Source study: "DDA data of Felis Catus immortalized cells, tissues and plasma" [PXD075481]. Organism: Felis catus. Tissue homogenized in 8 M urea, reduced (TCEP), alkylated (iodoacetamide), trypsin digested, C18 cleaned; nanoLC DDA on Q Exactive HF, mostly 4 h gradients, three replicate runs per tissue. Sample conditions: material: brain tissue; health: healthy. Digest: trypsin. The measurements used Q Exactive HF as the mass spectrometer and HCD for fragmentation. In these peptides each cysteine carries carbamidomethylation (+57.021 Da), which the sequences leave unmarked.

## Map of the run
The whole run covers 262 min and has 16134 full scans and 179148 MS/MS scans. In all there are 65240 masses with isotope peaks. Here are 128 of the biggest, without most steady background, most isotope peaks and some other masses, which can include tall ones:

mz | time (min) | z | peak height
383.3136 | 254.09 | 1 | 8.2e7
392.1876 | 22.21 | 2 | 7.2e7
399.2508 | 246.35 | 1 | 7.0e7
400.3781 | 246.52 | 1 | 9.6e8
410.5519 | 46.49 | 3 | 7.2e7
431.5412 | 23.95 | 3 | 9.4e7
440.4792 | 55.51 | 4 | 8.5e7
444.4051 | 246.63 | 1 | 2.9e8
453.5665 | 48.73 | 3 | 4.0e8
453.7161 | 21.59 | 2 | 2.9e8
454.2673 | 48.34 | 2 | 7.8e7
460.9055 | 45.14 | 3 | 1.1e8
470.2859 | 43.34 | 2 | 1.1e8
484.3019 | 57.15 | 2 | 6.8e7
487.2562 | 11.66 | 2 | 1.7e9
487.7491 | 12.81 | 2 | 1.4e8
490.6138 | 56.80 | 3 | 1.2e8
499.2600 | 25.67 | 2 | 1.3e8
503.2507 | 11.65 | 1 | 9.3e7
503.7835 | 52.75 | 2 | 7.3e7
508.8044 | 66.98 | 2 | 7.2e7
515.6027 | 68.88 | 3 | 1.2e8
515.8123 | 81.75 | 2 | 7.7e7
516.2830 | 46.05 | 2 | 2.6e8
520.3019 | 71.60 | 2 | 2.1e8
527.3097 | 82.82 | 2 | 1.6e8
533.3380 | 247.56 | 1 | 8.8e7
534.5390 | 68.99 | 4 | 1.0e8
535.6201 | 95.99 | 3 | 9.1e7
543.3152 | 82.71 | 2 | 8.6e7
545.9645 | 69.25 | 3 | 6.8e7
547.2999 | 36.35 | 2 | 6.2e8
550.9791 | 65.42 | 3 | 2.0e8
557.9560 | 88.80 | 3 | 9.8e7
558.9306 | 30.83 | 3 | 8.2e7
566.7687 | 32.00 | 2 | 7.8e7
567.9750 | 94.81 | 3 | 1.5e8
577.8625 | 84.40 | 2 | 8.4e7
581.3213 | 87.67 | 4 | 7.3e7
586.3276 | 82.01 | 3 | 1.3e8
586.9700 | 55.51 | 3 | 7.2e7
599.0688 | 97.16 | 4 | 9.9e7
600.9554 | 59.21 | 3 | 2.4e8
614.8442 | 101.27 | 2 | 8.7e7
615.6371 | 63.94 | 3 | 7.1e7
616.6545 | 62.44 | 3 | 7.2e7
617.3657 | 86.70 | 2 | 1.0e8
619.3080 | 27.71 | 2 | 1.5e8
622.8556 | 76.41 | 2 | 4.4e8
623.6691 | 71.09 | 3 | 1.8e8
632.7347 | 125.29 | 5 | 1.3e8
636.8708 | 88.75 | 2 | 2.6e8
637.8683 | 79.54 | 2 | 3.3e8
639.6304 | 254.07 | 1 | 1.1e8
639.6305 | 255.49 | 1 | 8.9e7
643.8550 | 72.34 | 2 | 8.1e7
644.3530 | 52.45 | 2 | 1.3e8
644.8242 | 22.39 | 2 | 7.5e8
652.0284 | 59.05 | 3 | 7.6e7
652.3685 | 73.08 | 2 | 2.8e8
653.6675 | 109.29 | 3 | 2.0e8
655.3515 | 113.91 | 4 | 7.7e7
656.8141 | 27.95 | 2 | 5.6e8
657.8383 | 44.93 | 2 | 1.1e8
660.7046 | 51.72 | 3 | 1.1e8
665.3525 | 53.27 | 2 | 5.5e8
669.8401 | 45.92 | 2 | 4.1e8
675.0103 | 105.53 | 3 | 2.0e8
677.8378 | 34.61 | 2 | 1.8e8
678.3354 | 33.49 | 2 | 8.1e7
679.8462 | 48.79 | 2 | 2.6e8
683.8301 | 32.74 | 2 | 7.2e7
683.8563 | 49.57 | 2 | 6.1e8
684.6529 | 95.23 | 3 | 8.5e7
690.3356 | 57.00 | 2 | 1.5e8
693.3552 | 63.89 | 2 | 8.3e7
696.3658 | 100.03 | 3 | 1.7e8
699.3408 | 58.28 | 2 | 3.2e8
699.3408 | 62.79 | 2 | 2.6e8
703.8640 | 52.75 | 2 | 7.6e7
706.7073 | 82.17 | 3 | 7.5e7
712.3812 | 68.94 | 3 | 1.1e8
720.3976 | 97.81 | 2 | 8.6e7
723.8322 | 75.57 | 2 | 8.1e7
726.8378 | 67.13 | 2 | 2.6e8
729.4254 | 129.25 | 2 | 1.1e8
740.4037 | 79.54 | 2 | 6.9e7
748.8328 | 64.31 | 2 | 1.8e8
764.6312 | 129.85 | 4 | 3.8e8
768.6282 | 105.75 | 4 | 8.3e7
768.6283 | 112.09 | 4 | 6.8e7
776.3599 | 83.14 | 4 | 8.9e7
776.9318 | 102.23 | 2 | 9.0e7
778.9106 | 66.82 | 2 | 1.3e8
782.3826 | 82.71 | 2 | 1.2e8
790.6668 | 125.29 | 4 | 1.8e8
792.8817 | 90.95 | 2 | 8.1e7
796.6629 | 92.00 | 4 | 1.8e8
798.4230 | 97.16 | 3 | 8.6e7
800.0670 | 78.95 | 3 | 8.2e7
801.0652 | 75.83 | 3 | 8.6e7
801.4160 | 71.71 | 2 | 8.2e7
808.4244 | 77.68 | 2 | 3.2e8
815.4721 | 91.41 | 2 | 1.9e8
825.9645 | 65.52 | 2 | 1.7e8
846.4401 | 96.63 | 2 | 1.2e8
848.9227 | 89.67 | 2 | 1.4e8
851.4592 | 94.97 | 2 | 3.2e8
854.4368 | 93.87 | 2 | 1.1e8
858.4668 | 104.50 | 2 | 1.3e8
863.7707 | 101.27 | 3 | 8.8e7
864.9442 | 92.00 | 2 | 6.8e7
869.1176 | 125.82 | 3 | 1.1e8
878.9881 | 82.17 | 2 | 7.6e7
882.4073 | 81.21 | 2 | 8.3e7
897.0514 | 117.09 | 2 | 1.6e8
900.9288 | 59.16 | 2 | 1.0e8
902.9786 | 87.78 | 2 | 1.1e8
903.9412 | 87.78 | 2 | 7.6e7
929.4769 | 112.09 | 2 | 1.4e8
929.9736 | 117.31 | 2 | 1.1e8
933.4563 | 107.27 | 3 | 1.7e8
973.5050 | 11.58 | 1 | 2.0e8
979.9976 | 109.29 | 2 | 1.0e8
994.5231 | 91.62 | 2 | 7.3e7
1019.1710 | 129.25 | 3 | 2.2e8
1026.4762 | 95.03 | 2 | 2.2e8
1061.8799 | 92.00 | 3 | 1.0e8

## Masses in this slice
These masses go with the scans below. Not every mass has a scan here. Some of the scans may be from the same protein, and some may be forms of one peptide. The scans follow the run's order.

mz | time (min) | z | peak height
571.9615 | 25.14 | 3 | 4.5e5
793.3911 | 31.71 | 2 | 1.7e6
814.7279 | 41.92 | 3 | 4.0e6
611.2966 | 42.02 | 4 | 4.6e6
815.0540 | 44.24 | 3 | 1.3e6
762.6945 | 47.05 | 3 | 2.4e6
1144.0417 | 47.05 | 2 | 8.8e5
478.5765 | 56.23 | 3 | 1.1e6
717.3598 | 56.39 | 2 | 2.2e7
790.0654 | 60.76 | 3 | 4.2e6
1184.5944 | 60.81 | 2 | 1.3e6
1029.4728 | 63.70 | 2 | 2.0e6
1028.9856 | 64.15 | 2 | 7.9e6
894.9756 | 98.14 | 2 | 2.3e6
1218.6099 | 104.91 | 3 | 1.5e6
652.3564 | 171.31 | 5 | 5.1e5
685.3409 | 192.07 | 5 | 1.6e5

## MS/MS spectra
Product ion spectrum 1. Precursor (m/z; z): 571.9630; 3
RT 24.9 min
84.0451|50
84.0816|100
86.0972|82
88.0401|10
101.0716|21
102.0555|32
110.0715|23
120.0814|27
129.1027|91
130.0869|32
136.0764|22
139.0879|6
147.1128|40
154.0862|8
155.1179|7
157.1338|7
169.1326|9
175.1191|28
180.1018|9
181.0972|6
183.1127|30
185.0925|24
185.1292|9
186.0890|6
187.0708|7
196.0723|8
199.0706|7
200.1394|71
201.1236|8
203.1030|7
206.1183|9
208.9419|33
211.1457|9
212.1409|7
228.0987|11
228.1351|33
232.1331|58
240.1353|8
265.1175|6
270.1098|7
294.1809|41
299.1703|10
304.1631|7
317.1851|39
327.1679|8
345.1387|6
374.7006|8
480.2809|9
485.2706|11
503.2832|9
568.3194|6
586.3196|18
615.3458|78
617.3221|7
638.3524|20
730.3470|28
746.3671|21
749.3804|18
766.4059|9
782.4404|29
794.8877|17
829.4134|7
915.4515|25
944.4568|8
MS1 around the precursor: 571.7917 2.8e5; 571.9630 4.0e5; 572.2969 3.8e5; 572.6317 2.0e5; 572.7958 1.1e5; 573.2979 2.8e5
Interpreted peaks:
* 84.05 = Imm-E-H2O
* 84.08 = Imm-K-NH3
* 101.07 = Imm-Q
* 102.06 = Imm-E
* 120.08 = Imm-F
* 129.10 = y1-H2O
* 130.09 = y1-NH3
* 147.11 = y1
* 212.14 = b2-H2O
* 232.13 = y4-NH3++
* 294.18 = y2
* 345.14 = TGGE internal
* 374.70 = y7-H2O++
* 480.28 = y4
* 485.27 = b5-H2O
* 503.28 = b5
* 617.32 = b7
* 638.35 = y6
* 746.37 = b8
* 749.38 = y7-NH3
* 766.41 = y7
* 829.41 = b9-H2O
Peptide: KTTATGGETTQASSVFK - secure

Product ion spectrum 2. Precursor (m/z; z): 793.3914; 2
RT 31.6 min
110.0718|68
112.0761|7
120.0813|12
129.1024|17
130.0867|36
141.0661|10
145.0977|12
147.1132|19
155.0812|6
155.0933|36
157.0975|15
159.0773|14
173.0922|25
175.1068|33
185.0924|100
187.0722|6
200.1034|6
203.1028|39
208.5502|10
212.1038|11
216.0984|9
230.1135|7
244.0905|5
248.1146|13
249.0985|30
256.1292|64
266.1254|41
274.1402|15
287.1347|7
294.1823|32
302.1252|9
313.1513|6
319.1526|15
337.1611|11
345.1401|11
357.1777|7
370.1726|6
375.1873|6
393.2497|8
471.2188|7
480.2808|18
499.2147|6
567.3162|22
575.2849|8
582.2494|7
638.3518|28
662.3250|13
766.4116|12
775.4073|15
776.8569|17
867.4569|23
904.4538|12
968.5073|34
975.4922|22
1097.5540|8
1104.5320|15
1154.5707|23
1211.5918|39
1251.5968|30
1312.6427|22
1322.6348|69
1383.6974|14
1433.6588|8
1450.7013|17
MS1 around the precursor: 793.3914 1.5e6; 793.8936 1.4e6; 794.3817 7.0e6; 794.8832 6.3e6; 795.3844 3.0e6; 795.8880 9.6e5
Relative to scan 1, the neutral mass is about 128.10 Da lighter. Shared peaks include that scan's y1, y2, y4, y6 and y7. Shifted by that mass: that scan's b5 to 375.19 (b4 here).
Interpreted peaks:
* 120.08 = Imm-F
* 129.10 = y1-H2O
* 130.09 = y1-NH3
* 141.07 = TG-H2O internal
* 145.10 = TA-CO internal
* 147.11 = y1
* 155.08 = TA-H2O internal
* 159.08 = TG internal
* 173.09 = TA internal
* 175.11 = a2
* 185.09 = b2-H2O
* 187.07 = GE internal
* 200.10 = QA internal
* 203.10 = b2
* 212.10 = TQ-H2O internal
* 216.10 = TGG internal
* 230.11 = TQ internal
* 256.13 = b3-H2O
* 274.14 = b3
* 287.13 = QAS internal
* 294.18 = y2
* 345.14 = TGGE internal
* 357.18 = b4-H2O
* 375.19 = b4
* 393.25 = y3
* 471.22 = b6-H2O
* 480.28 = y4
* 567.32 = y5
* 638.35 = y6
* 766.41 = y7
* 867.46 = y8
* 968.51 = y9
* 1097.55 = y10
* 1154.57 = y11
* 1211.59 = y12
* 1312.64 = y13
Peptide: TTATGGETTQASSVFK - secure
Another precursor seems to contribute: HQAFEAELSANQSR [z=2] - b2 266.13, b3 337.16, y6 662.33, y7 775.41, y8 904.45, y9 975.49, y10 1104.53, y11 1251.60, y12 1322.63, y13 1450.70

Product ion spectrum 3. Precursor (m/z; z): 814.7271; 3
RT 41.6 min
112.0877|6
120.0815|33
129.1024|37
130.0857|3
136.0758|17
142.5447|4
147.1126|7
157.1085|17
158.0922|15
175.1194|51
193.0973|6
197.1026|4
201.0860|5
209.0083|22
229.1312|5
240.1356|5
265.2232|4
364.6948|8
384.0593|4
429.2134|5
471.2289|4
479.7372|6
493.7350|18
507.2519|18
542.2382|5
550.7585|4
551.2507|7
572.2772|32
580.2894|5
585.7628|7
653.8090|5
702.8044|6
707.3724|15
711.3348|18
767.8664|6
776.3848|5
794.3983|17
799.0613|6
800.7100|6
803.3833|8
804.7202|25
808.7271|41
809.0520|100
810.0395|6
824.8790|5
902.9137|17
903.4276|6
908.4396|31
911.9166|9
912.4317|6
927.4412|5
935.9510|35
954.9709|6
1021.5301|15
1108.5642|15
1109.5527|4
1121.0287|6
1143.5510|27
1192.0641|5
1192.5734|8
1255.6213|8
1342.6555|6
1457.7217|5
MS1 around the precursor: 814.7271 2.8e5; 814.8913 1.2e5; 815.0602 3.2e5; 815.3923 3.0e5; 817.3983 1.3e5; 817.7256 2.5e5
Interpreted peaks:
* 112.09 = Imm-R-NH3
* 120.08 = Imm-F
* 157.11 = y1-H2O
* 158.09 = y1-NH3
* 175.12 = y1
* 197.10 = b2-NH3
* 229.13 = b5++
* 364.69 = b7++
* 429.21 = b8++
* 493.74 = b9++
* 507.25 = y5
* 542.24 = b10-NH3++
* 550.76 = b10++
* 572.28 = b6
* 585.76 = b11-NH3++
* 702.80 = b13-NH3++
* 707.37 = y7
* 711.33 = b13++
* 767.87 = b14++
* 776.38 = y8-H2O
* 794.40 = y8
* 808.73 = p-H2O+++
* 809.05 = p-NH3+++
* 824.88 = b15++
* 902.91 = b17-H2O++
* 908.44 = y9
* 911.92 = b17++
* 927.44 = y17-NH3++
* 935.95 = y17++
* 1021.53 = y10
* 1108.56 = y11
* 1143.55 = y22++
* 1255.62 = y12
* 1342.66 = y13
Peptide: RGVSGDREENSFSLNSSISSSAR - secure

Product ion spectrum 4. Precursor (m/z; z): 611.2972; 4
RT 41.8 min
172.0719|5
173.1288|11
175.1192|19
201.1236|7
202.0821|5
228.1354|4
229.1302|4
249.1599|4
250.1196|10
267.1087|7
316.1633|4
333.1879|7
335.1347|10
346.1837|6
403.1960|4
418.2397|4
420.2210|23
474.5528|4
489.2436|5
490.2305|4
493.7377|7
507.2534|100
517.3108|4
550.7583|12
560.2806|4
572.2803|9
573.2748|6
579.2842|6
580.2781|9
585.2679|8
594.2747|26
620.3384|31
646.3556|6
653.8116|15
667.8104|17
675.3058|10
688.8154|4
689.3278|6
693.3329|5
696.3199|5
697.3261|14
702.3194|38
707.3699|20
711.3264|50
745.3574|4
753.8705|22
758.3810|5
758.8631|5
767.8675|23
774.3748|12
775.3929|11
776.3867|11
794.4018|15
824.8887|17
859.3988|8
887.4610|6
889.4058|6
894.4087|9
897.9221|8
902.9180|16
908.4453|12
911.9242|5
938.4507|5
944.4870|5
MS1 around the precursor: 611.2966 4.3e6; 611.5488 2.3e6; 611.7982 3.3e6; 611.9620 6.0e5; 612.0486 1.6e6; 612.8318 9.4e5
The same neutral mass as scan 3, at another charge and at about the same time. Recurring here: that scan's b14++, b15++, b17++, y1, y5, y7, y8 and y9.
Interpreted peaks:
* 173.13 = SL-CO internal
* 175.12 = y1
* 201.12 = SL internal
* 202.08 = NS internal
* 228.14 = LN internal
* 229.13 = b5++
* 316.16 = y3-NH3
* 333.19 = y3
* 403.20 = y4-NH3
* 420.22 = y4
* 474.55 = b13+++
* 489.24 = y5-H2O
* 490.23 = y5-NH3
* 493.74 = b9++
* 507.25 = y5
* 550.76 = b10++
* 572.28 = b6
* 585.27 = b11-H2O++
* 594.27 = b11++
* 620.34 = y6
* 667.81 = b12++
* 702.32 = b13-H2O++
* 707.37 = y7
* 711.33 = b13++
* 758.86 = b14-H2O++
* 767.87 = b14++
* 776.39 = y8-H2O
* 794.40 = y8
* 824.89 = b15++
* 859.40 = b16-H2O++
* 902.92 = b17-H2O++
* 908.45 = y9
* 911.92 = b17++
Peptide: RGVSGDREENSFSLNSSISSSAR - secure

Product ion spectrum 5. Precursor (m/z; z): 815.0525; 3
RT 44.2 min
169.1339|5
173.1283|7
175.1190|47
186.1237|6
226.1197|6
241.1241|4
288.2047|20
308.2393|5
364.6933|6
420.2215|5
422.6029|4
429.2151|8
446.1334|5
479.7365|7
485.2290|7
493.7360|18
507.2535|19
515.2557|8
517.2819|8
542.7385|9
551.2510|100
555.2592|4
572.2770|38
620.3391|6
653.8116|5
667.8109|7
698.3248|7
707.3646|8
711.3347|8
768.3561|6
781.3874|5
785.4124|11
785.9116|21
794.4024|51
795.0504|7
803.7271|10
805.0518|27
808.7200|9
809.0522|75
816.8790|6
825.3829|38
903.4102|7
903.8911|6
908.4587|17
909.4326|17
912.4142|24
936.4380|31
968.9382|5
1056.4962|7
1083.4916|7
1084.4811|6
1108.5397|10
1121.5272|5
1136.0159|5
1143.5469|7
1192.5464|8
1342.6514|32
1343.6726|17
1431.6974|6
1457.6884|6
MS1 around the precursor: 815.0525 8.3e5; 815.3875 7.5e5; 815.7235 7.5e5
Relative to scan 4, this peptide measures about 0.98 Da heavier. The peaks in common include scan 4's b9++, y1, y4, y5, y6, y7, y8 and y9. Moved by the same mass, divided by the ion's charge: that scan's b10++ to 551.25, b14++ to 768.36, b15++ to 825.38, b17++ to 912.41.
Interpreted peaks:
* 175.12 = y1
* 364.69 = b7++
* 420.22 = y4
* 429.22 = b8++
* 485.23 = b9-NH3++
* 493.74 = b9++
* 507.25 = y5
* 542.74 = b10-NH3++
* 551.25 = b10++
* 555.26 = b6-NH3
* 572.28 = b6
* 620.34 = y6
* 707.36 = y7
* 768.36 = b14++
* 794.40 = y8
* 809.05 = p-H2O+++
* 816.88 = b15-NH3++
* 825.38 = b15++
* 903.41 = b17-H2O++
* 903.89 = b17-NH3++
* 908.46 = y9
* 912.41 = b17++
* 936.44 = y17++
* 968.94 = b18++
* 1083.49 = b10-H2O
* 1084.48 = b10-NH3
* 1342.65 = y13
* 1457.69 = y14
Peptide: RGVSGDREEN(deam)SFSLNSSISSSAR - favoured; RGVSGDREENSFSLN(deam)SSISSSAR - outside chance
Localization is not certain.

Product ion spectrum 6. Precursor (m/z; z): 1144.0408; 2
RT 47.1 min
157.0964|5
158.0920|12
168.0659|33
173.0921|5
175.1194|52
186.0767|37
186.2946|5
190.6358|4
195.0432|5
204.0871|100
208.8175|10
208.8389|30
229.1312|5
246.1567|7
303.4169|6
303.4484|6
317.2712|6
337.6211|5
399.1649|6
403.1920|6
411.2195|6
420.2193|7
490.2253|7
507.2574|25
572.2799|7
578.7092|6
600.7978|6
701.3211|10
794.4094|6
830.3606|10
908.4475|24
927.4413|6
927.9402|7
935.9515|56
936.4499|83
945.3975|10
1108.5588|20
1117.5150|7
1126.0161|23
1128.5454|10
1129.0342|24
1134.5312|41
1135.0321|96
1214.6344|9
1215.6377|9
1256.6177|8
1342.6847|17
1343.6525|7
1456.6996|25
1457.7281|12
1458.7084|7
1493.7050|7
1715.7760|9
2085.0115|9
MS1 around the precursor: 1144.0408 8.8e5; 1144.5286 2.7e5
Interpreted peaks:
* 157.10 = b2
* 158.09 = y1-NH3
* 175.12 = y1
* 229.13 = y2-NH3
* 246.16 = y2
* 403.19 = y4-NH3
* 420.22 = y4
* 490.23 = y5-NH3
* 507.26 = y5
* 572.28 = b6
* 701.32 = b7
* 794.41 = y8
* 830.36 = b8
* 908.45 = y9
* 927.44 = y17-NH3++
* 927.94 = y17-NH3++ isotope
* 935.95 = y17++
* 936.45 = y17++ isotope
* 1108.56 = y11
* 1134.53 = p-H2O++
* 1135.03 = p-NH3++
* 1342.68 = y13
* 1456.70 = y14
Peptide: GVSGDREENSFSLNSSISSSAR isolated at M+1 - probable; GVSGDREEN(deam)SFSLNSSISSSAR - outside chance
Deamidation and a 13C precursor both add about 1 Da.

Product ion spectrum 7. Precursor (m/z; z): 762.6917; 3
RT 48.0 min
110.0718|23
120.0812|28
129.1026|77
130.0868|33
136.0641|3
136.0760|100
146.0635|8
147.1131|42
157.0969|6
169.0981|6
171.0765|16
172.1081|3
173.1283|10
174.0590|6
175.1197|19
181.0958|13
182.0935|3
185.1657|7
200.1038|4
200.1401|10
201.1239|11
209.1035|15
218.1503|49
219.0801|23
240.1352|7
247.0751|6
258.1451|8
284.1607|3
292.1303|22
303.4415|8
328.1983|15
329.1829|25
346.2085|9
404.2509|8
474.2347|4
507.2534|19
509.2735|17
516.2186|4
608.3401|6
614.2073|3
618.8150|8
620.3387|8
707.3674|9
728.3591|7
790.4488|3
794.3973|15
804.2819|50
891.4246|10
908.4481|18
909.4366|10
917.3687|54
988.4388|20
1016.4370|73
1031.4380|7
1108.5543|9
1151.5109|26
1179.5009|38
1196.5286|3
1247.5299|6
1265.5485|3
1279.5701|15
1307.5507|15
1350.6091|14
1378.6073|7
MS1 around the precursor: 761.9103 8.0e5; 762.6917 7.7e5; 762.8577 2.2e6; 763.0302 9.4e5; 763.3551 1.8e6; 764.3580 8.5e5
Compared with scan 3, this peptide measures about 156.11 Da lighter. Shared peaks include that scan's y1, y5, y7, y8, y9 and y11.
Interpreted peaks:
* 120.08 = Imm-F
* 129.10 = a2
* 157.10 = b2
* 175.12 = y1
* 507.25 = y5
* 516.22 = b10++
* 620.34 = y6
* 707.37 = y7
* 794.40 = y8
* 891.42 = y9-NH3
* 908.45 = y9
* 1031.44 = b10
* 1108.55 = y11
* 1247.53 = b12-H2O
* 1265.55 = b12
* 1378.61 = b13
Peptide: GVSGDREENSFSLNSSISSSAR - probable

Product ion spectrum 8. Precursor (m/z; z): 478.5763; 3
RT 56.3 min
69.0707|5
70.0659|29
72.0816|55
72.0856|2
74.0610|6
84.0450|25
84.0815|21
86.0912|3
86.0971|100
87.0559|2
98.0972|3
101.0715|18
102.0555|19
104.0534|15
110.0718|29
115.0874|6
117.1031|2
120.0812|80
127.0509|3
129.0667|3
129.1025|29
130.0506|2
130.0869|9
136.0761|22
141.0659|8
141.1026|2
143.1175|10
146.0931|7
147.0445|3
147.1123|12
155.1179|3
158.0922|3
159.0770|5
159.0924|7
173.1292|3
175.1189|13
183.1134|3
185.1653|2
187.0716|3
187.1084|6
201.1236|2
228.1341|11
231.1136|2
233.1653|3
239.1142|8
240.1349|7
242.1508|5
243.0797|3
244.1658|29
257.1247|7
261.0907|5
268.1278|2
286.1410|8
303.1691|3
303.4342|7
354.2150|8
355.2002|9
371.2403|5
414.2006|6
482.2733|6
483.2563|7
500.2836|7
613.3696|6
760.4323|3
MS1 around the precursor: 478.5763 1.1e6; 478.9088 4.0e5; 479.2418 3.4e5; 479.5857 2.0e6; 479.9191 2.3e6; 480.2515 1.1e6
Interpreted peaks:
* 70.07 = Imm-P
* 72.08 = Imm-V
* 74.06 = y1++
* 84.05 = Imm-E-H2O
* 84.08 = Imm-K-NH3
* 86.10 = Imm-L/I
* 101.07 = Imm-Q
* 102.06 = Imm-E
* 104.05 = Imm-M
* 120.08 = Imm-F
* 129.10 = y1-H2O
* 130.09 = y1-NH3
* 147.11 = y1
* 159.08 = a2
* 187.07 = b2
* 228.13 = VQ internal
* 242.15 = IQ internal
* 243.08 = ME-H2O internal
* 244.17 = y2
* 257.12 = QQ internal
* 261.09 = ME internal
* 268.13 = b3-H2O
* 286.14 = b3
* 354.22 = y3-H2O
* 355.20 = y3-NH3
* 414.20 = b4
* 482.27 = y4-H2O
* 483.26 = y4-NH3
* 500.28 = y4
* 613.37 = y5
* 760.43 = y6
Peptide: ADVQMEFIQQPK - secure

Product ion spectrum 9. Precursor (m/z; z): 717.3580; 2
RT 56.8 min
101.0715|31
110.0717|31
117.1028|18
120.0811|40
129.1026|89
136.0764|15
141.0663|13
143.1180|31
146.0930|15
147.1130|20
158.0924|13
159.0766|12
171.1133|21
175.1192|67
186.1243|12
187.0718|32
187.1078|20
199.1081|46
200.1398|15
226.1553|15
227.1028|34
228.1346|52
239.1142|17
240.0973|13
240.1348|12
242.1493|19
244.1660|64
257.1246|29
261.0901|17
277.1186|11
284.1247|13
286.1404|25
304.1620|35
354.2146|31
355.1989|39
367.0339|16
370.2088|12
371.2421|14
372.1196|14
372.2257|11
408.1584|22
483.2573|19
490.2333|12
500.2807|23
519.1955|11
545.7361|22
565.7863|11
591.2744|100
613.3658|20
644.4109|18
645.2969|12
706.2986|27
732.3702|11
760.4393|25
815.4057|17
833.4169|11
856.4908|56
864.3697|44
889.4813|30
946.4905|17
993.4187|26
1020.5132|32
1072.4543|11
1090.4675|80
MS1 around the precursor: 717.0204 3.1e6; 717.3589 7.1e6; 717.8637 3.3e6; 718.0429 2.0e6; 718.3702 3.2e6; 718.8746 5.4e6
Same neutral mass as scan 8, at another charge. The peaks in common include that scan's b2, b3, y1, y2, y4, y5 and y6.
Interpreted peaks:
* 101.07 = Imm-Q
* 120.08 = Imm-F
* 129.10 = y1-H2O
* 147.11 = y1
* 159.08 = a2
* 187.07 = b2
* 226.16 = y2-H2O
* 244.17 = y2
* 286.14 = b3
* 354.21 = y3-H2O
* 355.20 = y3-NH3
* 370.21 = IQQ internal
* 372.23 = y3
* 408.16 = MEF internal
* 483.26 = y4-NH3
* 500.28 = y4
* 565.79 = y9-H2O++
* 613.37 = y5
* 760.44 = y6
* 889.48 = y7
* 1020.51 = y8
Peptide: ADVQMEFIQQPK - secure

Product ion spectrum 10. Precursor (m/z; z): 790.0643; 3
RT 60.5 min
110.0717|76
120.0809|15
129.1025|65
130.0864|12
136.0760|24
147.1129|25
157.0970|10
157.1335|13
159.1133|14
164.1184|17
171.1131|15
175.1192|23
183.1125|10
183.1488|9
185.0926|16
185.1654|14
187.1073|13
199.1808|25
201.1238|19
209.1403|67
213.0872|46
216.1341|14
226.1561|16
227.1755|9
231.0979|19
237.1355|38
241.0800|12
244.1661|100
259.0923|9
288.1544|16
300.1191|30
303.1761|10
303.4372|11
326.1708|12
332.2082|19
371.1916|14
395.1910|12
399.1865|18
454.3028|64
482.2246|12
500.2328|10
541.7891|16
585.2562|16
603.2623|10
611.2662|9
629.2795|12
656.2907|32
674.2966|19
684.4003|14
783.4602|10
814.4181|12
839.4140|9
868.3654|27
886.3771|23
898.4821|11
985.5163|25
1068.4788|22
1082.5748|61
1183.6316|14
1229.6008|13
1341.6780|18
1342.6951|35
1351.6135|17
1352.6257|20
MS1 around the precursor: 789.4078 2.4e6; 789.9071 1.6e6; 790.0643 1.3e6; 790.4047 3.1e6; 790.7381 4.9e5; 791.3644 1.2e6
Interpreted peaks:
* 129.10 = y1-H2O
* 130.09 = y1-NH3
* 147.11 = y1
* 226.16 = y2-H2O
* 231.10 = a2
* 241.08 = b2-H2O
* 244.17 = y2
* 259.09 = b2
* 288.15 = SVT internal
* 300.12 = PSD internal
* 326.17 = PDI internal
* 399.19 = PSDV internal
* 454.30 = y4
* 500.23 = b9++
* 541.79 = y10++
* 585.26 = b5-H2O
* 603.26 = b5
* 629.28 = PSDVTE internal
* 656.29 = b6-H2O
* 674.30 = b6
* 684.40 = y6
* 783.46 = y7
* 868.37 = b8-H2O
* 886.38 = b8
* 898.48 = y8
* 985.52 = y9
* 1068.48 = b10-H2O
* 1082.57 = y10
* 1183.63 = y11
Peptide: EESKEAPDISVTPSDVTEPLPK - secure

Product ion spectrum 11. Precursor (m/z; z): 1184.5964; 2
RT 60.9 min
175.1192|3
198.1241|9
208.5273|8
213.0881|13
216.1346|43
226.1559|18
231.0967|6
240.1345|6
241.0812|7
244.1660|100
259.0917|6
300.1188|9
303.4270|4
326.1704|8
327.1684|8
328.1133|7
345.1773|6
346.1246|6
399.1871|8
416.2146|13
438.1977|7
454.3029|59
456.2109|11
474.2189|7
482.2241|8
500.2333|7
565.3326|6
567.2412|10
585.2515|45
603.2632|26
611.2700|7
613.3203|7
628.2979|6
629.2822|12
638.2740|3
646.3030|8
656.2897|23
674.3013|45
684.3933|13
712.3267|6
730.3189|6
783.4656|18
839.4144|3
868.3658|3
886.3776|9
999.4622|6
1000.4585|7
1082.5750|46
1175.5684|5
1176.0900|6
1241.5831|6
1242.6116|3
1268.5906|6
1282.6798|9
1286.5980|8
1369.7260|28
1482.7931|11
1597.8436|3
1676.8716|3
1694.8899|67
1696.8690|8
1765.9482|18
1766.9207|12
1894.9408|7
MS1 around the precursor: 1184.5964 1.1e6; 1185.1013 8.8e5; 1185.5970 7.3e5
Same neutral mass as scan 10, at another charge and at about the same time. Shared peaks include that scan's b5, b6, b8, y2, y4, y6, y7 and y10.
Interpreted peaks:
* 198.12 = SK-H2O internal
* 213.09 = PD internal
* 216.13 = SK internal
* 226.16 = y2-H2O
* 231.10 = a2
* 241.08 = b2-H2O
* 244.17 = y2
* 259.09 = b2
* 300.12 = PSD internal
* 326.17 = PDI internal
* 327.17 = ESK-H2O internal
* 328.11 = b3-H2O
* 345.18 = ESK internal
* 346.12 = b3
* 399.19 = PSDV internal
* 416.21 = SKEA internal
* 454.30 = y4
* 456.21 = b4-H2O
* 474.22 = b4
* 500.23 = PSDVT internal
* 565.33 = y5-H2O
* 585.25 = b5-H2O
* 603.26 = b5
* 613.32 = PDISVT internal
* 629.28 = PSDVTE internal
* 646.30 = a6
* 656.29 = b6-H2O
* 674.30 = b6
* 684.39 = y6
* 783.47 = y7
* 868.37 = b8-H2O
* 886.38 = b8
* 999.46 = b9
* 1000.46 = b9 isotope
* 1082.58 = y10
* 1176.09 = p-NH3++
* 1268.59 = b12-H2O
* 1282.68 = y12
* 1286.60 = b12
* 1369.73 = y13
* 1482.79 = y14
* 1597.84 = y15
* 1676.87 = y16-H2O
* 1694.89 = y16
* 1765.95 = y17
* 1894.94 = y18
Peptide: EESKEAPDISVTPSDVTEPLPK - secure

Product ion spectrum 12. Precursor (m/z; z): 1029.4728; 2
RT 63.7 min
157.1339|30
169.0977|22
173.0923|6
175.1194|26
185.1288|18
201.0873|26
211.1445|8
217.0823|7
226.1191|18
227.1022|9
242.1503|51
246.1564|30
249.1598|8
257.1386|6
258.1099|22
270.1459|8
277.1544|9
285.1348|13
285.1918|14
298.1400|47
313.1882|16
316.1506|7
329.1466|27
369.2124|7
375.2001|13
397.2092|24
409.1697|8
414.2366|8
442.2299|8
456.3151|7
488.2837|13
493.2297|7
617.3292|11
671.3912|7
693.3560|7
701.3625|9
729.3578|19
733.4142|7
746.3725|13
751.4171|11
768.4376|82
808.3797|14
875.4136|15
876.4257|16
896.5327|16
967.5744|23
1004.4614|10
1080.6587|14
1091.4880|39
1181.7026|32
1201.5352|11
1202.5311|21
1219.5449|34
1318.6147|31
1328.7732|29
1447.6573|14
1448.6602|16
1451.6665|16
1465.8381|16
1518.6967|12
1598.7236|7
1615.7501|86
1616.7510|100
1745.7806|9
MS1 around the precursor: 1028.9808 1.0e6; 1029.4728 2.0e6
Interpreted peaks:
* 157.13 = a2
* 169.10 = PA internal
* 173.09 = AE-CO internal
* 175.12 = y1
* 185.13 = b2
* 201.09 = AE internal
* 217.08 = SE internal
* 227.10 = EP internal
* 242.15 = b3
* 246.16 = y2
* 258.11 = GAE internal
* 285.19 = a4
* 298.14 = AEP internal
* 313.19 = b4
* 375.20 = y3
* 397.21 = PAEV internal
* 414.24 = a5
* 442.23 = b5
* 488.28 = y4
* 617.33 = y5
* 746.37 = y6
* 808.38 = y14++
* 875.41 = y7
* 1004.46 = y8
* 1091.49 = y9
* 1201.54 = y10-H2O
* 1202.53 = y10-NH3
* 1219.54 = y10
* 1318.61 = y11
* 1447.66 = y12
* 1448.66 = y12 isotope
* 1518.70 = y13
* 1598.72 = y14-NH3
* 1615.75 = y14
* 1616.75 = y14 isotope
Peptide: AIGAEPAEVQSEEEEIEAR isolated at M+1 - probable

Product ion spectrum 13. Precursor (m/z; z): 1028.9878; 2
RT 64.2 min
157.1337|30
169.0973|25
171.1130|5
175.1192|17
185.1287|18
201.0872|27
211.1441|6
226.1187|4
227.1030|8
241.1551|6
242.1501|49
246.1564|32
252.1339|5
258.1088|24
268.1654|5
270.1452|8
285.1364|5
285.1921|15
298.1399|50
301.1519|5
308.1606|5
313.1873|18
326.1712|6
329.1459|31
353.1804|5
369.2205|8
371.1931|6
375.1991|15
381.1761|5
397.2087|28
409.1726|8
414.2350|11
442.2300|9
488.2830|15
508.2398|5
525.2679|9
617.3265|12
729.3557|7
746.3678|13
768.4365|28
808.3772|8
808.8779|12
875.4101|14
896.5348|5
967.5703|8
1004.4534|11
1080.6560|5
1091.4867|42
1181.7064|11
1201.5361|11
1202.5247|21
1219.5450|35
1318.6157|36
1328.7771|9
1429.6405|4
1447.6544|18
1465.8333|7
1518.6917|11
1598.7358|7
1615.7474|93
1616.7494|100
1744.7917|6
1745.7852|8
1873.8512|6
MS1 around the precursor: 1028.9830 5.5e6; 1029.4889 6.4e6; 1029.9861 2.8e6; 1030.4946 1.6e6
Interpreted peaks:
* 157.13 = a2
* 169.10 = PA internal
* 171.11 = IG internal
* 175.12 = y1
* 185.13 = b2
* 201.09 = AE internal
* 227.10 = EP internal
* 242.15 = b3
* 246.16 = y2
* 258.11 = GAE internal
* 285.19 = a4
* 298.14 = AEP internal
* 313.19 = b4
* 371.19 = IGAE internal
* 375.20 = y3
* 397.21 = PAEV internal
* 414.24 = a5
* 442.23 = b5
* 488.28 = y4
* 525.27 = PAEVQ internal
* 617.33 = y5
* 746.37 = y6
* 808.38 = y14++
* 808.88 = y14++ isotope
* 875.41 = y7
* 1004.45 = y8
* 1091.49 = y9
* 1201.54 = y10-H2O
* 1202.52 = y10-NH3
* 1219.55 = y10
* 1318.62 = y11
* 1429.64 = y12-H2O
* 1447.65 = y12
* 1518.69 = y13
* 1615.75 = y14
* 1616.75 = y14 isotope
* 1744.79 = y15
* 1745.79 = y15 isotope
Peptide: AIGAEPAEVQSEEEEIEAR - secure

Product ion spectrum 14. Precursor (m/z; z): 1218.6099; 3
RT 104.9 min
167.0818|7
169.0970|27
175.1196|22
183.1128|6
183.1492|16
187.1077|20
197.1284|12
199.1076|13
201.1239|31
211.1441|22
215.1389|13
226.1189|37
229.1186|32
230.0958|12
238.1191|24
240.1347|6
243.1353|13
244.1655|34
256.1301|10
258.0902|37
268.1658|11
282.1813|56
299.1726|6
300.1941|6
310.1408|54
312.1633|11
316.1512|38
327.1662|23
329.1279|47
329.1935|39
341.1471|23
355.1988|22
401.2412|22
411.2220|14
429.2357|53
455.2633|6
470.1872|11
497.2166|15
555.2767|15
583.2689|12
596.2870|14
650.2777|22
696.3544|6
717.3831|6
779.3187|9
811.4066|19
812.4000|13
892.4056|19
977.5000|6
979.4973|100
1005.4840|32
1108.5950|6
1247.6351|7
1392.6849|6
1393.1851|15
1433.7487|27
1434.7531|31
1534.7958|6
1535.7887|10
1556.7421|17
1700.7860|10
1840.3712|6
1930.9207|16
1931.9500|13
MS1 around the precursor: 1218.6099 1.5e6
Interpreted peaks:
* 183.11 = b2-H2O
* 201.12 = b2
* 240.13 = APA internal
* 244.17 = y2
* 268.17 = PAV internal
* 282.18 = b3-H2O
* 300.19 = b3
* 316.15 = SVE internal
* 329.13 = PCA internal
* 355.20 = y3-NH3
* 401.24 = a4
* 411.22 = b4-H2O
* 429.24 = b4
* 497.22 = PCAPA internal
* 555.28 = PAVSEA internal
* 596.29 = PCAPAV internal
* 1247.64 = y10
* 1392.68 = y25++
* 1393.19 = y25++ isotope
* 1556.74 = y28++
* 1930.92 = y16
Peptide: LSVEIPCAPAVSEADLAPDERADVQMEFIQQPK - probable

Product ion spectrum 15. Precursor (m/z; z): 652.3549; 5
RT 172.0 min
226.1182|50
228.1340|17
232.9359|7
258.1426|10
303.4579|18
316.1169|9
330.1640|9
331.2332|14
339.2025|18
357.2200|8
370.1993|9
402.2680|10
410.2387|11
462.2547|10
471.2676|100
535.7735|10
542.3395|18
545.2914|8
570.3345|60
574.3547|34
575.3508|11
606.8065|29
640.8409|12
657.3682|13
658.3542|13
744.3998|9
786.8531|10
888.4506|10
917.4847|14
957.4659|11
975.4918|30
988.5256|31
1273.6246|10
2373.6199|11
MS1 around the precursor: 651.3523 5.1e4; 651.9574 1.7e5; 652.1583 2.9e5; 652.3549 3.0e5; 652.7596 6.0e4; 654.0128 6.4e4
Interpreted peaks:
* 226.12 = PQ internal
* 228.13 = IN internal
* 258.14 = GSI internal
* 330.16 = LES internal
* 331.23 = y3
* 339.20 = PQL internal
* 357.22 = b3
* 402.27 = y4
* 410.24 = PQLA internal
* 471.27 = b4
* 535.77 = b11-H2O++
* 542.34 = a5
* 570.33 = b5
* 574.35 = y6
* 657.37 = b6
* 658.35 = b13++
* 744.40 = b7
* 888.45 = b9
* 917.48 = y9
* 957.47 = b10-H2O
* 975.49 = b10
* 988.53 = y10
Peptide: RLSNVSSSGSINLLESPQLATLAEDVTAALAK isolated at M+2 - favoured; RLSNVSSSGSINLLESPQ(deam)LATLAEDVTAALAK isolated at M+1 - outside chance
Deamidation and a 13C precursor both add about 1 Da.

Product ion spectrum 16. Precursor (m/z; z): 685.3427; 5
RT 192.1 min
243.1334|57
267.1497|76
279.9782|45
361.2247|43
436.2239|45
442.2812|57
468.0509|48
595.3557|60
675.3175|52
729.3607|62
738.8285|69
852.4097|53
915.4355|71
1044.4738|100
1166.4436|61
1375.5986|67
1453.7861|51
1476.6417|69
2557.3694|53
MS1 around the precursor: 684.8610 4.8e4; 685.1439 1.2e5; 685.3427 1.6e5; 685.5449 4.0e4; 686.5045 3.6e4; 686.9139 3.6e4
Interpreted peaks:
* 243.13 = IE internal
* 361.22 = y3
* 729.36 = y7
* 738.83 = y14++
* 852.41 = y16++
* 915.44 = y9
* 1044.47 = y10
* 1375.60 = y13
* 1476.64 = y14
Peptide: GVIESVVTIEDDFITVVQTTTEEGESGSHSVR isolated at M+2 - uncertain

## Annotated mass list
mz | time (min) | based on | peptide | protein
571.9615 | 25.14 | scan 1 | KTTATGGETTQASSVFK | MAP2
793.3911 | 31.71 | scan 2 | TTATGGETTQASSVFK | MAP2
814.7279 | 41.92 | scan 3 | RGVSGDREENSFSLNSSISSSAR | MAP2
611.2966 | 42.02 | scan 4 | RGVSGDREENSFSLNSSISSSAR | MAP2
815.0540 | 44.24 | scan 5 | RGVSGDREEN(deam)SFSLNSSISSSAR (site uncertain) | MAP2
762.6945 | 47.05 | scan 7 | GVSGDREENSFSLNSSISSSAR | MAP2
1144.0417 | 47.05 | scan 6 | GVSGDREENSFSLNSSISSSAR isolated at M+1 | MAP2
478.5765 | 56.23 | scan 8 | ADVQMEFIQQPK | MAP2
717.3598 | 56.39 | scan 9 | ADVQMEFIQQPK | MAP2
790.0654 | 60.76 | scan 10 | EESKEAPDISVTPSDVTEPLPK | MAP2
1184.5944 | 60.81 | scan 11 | EESKEAPDISVTPSDVTEPLPK | MAP2
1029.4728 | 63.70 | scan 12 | AIGAEPAEVQSEEEEIEAR isolated at M+1 | MAP2
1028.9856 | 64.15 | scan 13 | AIGAEPAEVQSEEEEIEAR | MAP2
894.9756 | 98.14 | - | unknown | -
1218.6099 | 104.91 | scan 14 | LSVEIPCAPAVSEADLAPDERADVQMEFIQQPK | MAP2
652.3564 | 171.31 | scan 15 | RLSNVSSSGSINLLESPQLATLAEDVTAALAK isolated at M+2 (uncertain) | MAP2
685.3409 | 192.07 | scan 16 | GVIESVVTIEDDFITVVQTTTEEGESGSHSVR isolated at M+2 (uncertain) | MAP2, if the peptide is right

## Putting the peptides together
- Scans 1, 2, 3, 4, 5, 6, 7, 8, 9, 10, 11, 12, 13, 14 and 15: 9 peptides of Microtubule-associated protein (MAP2, A0ABI7YUH5). These scans cover residues 1343-1416, 1679-1695, 1726-1748 and 1967-1998 of its 2001 residues. Scan 16 may belong here too.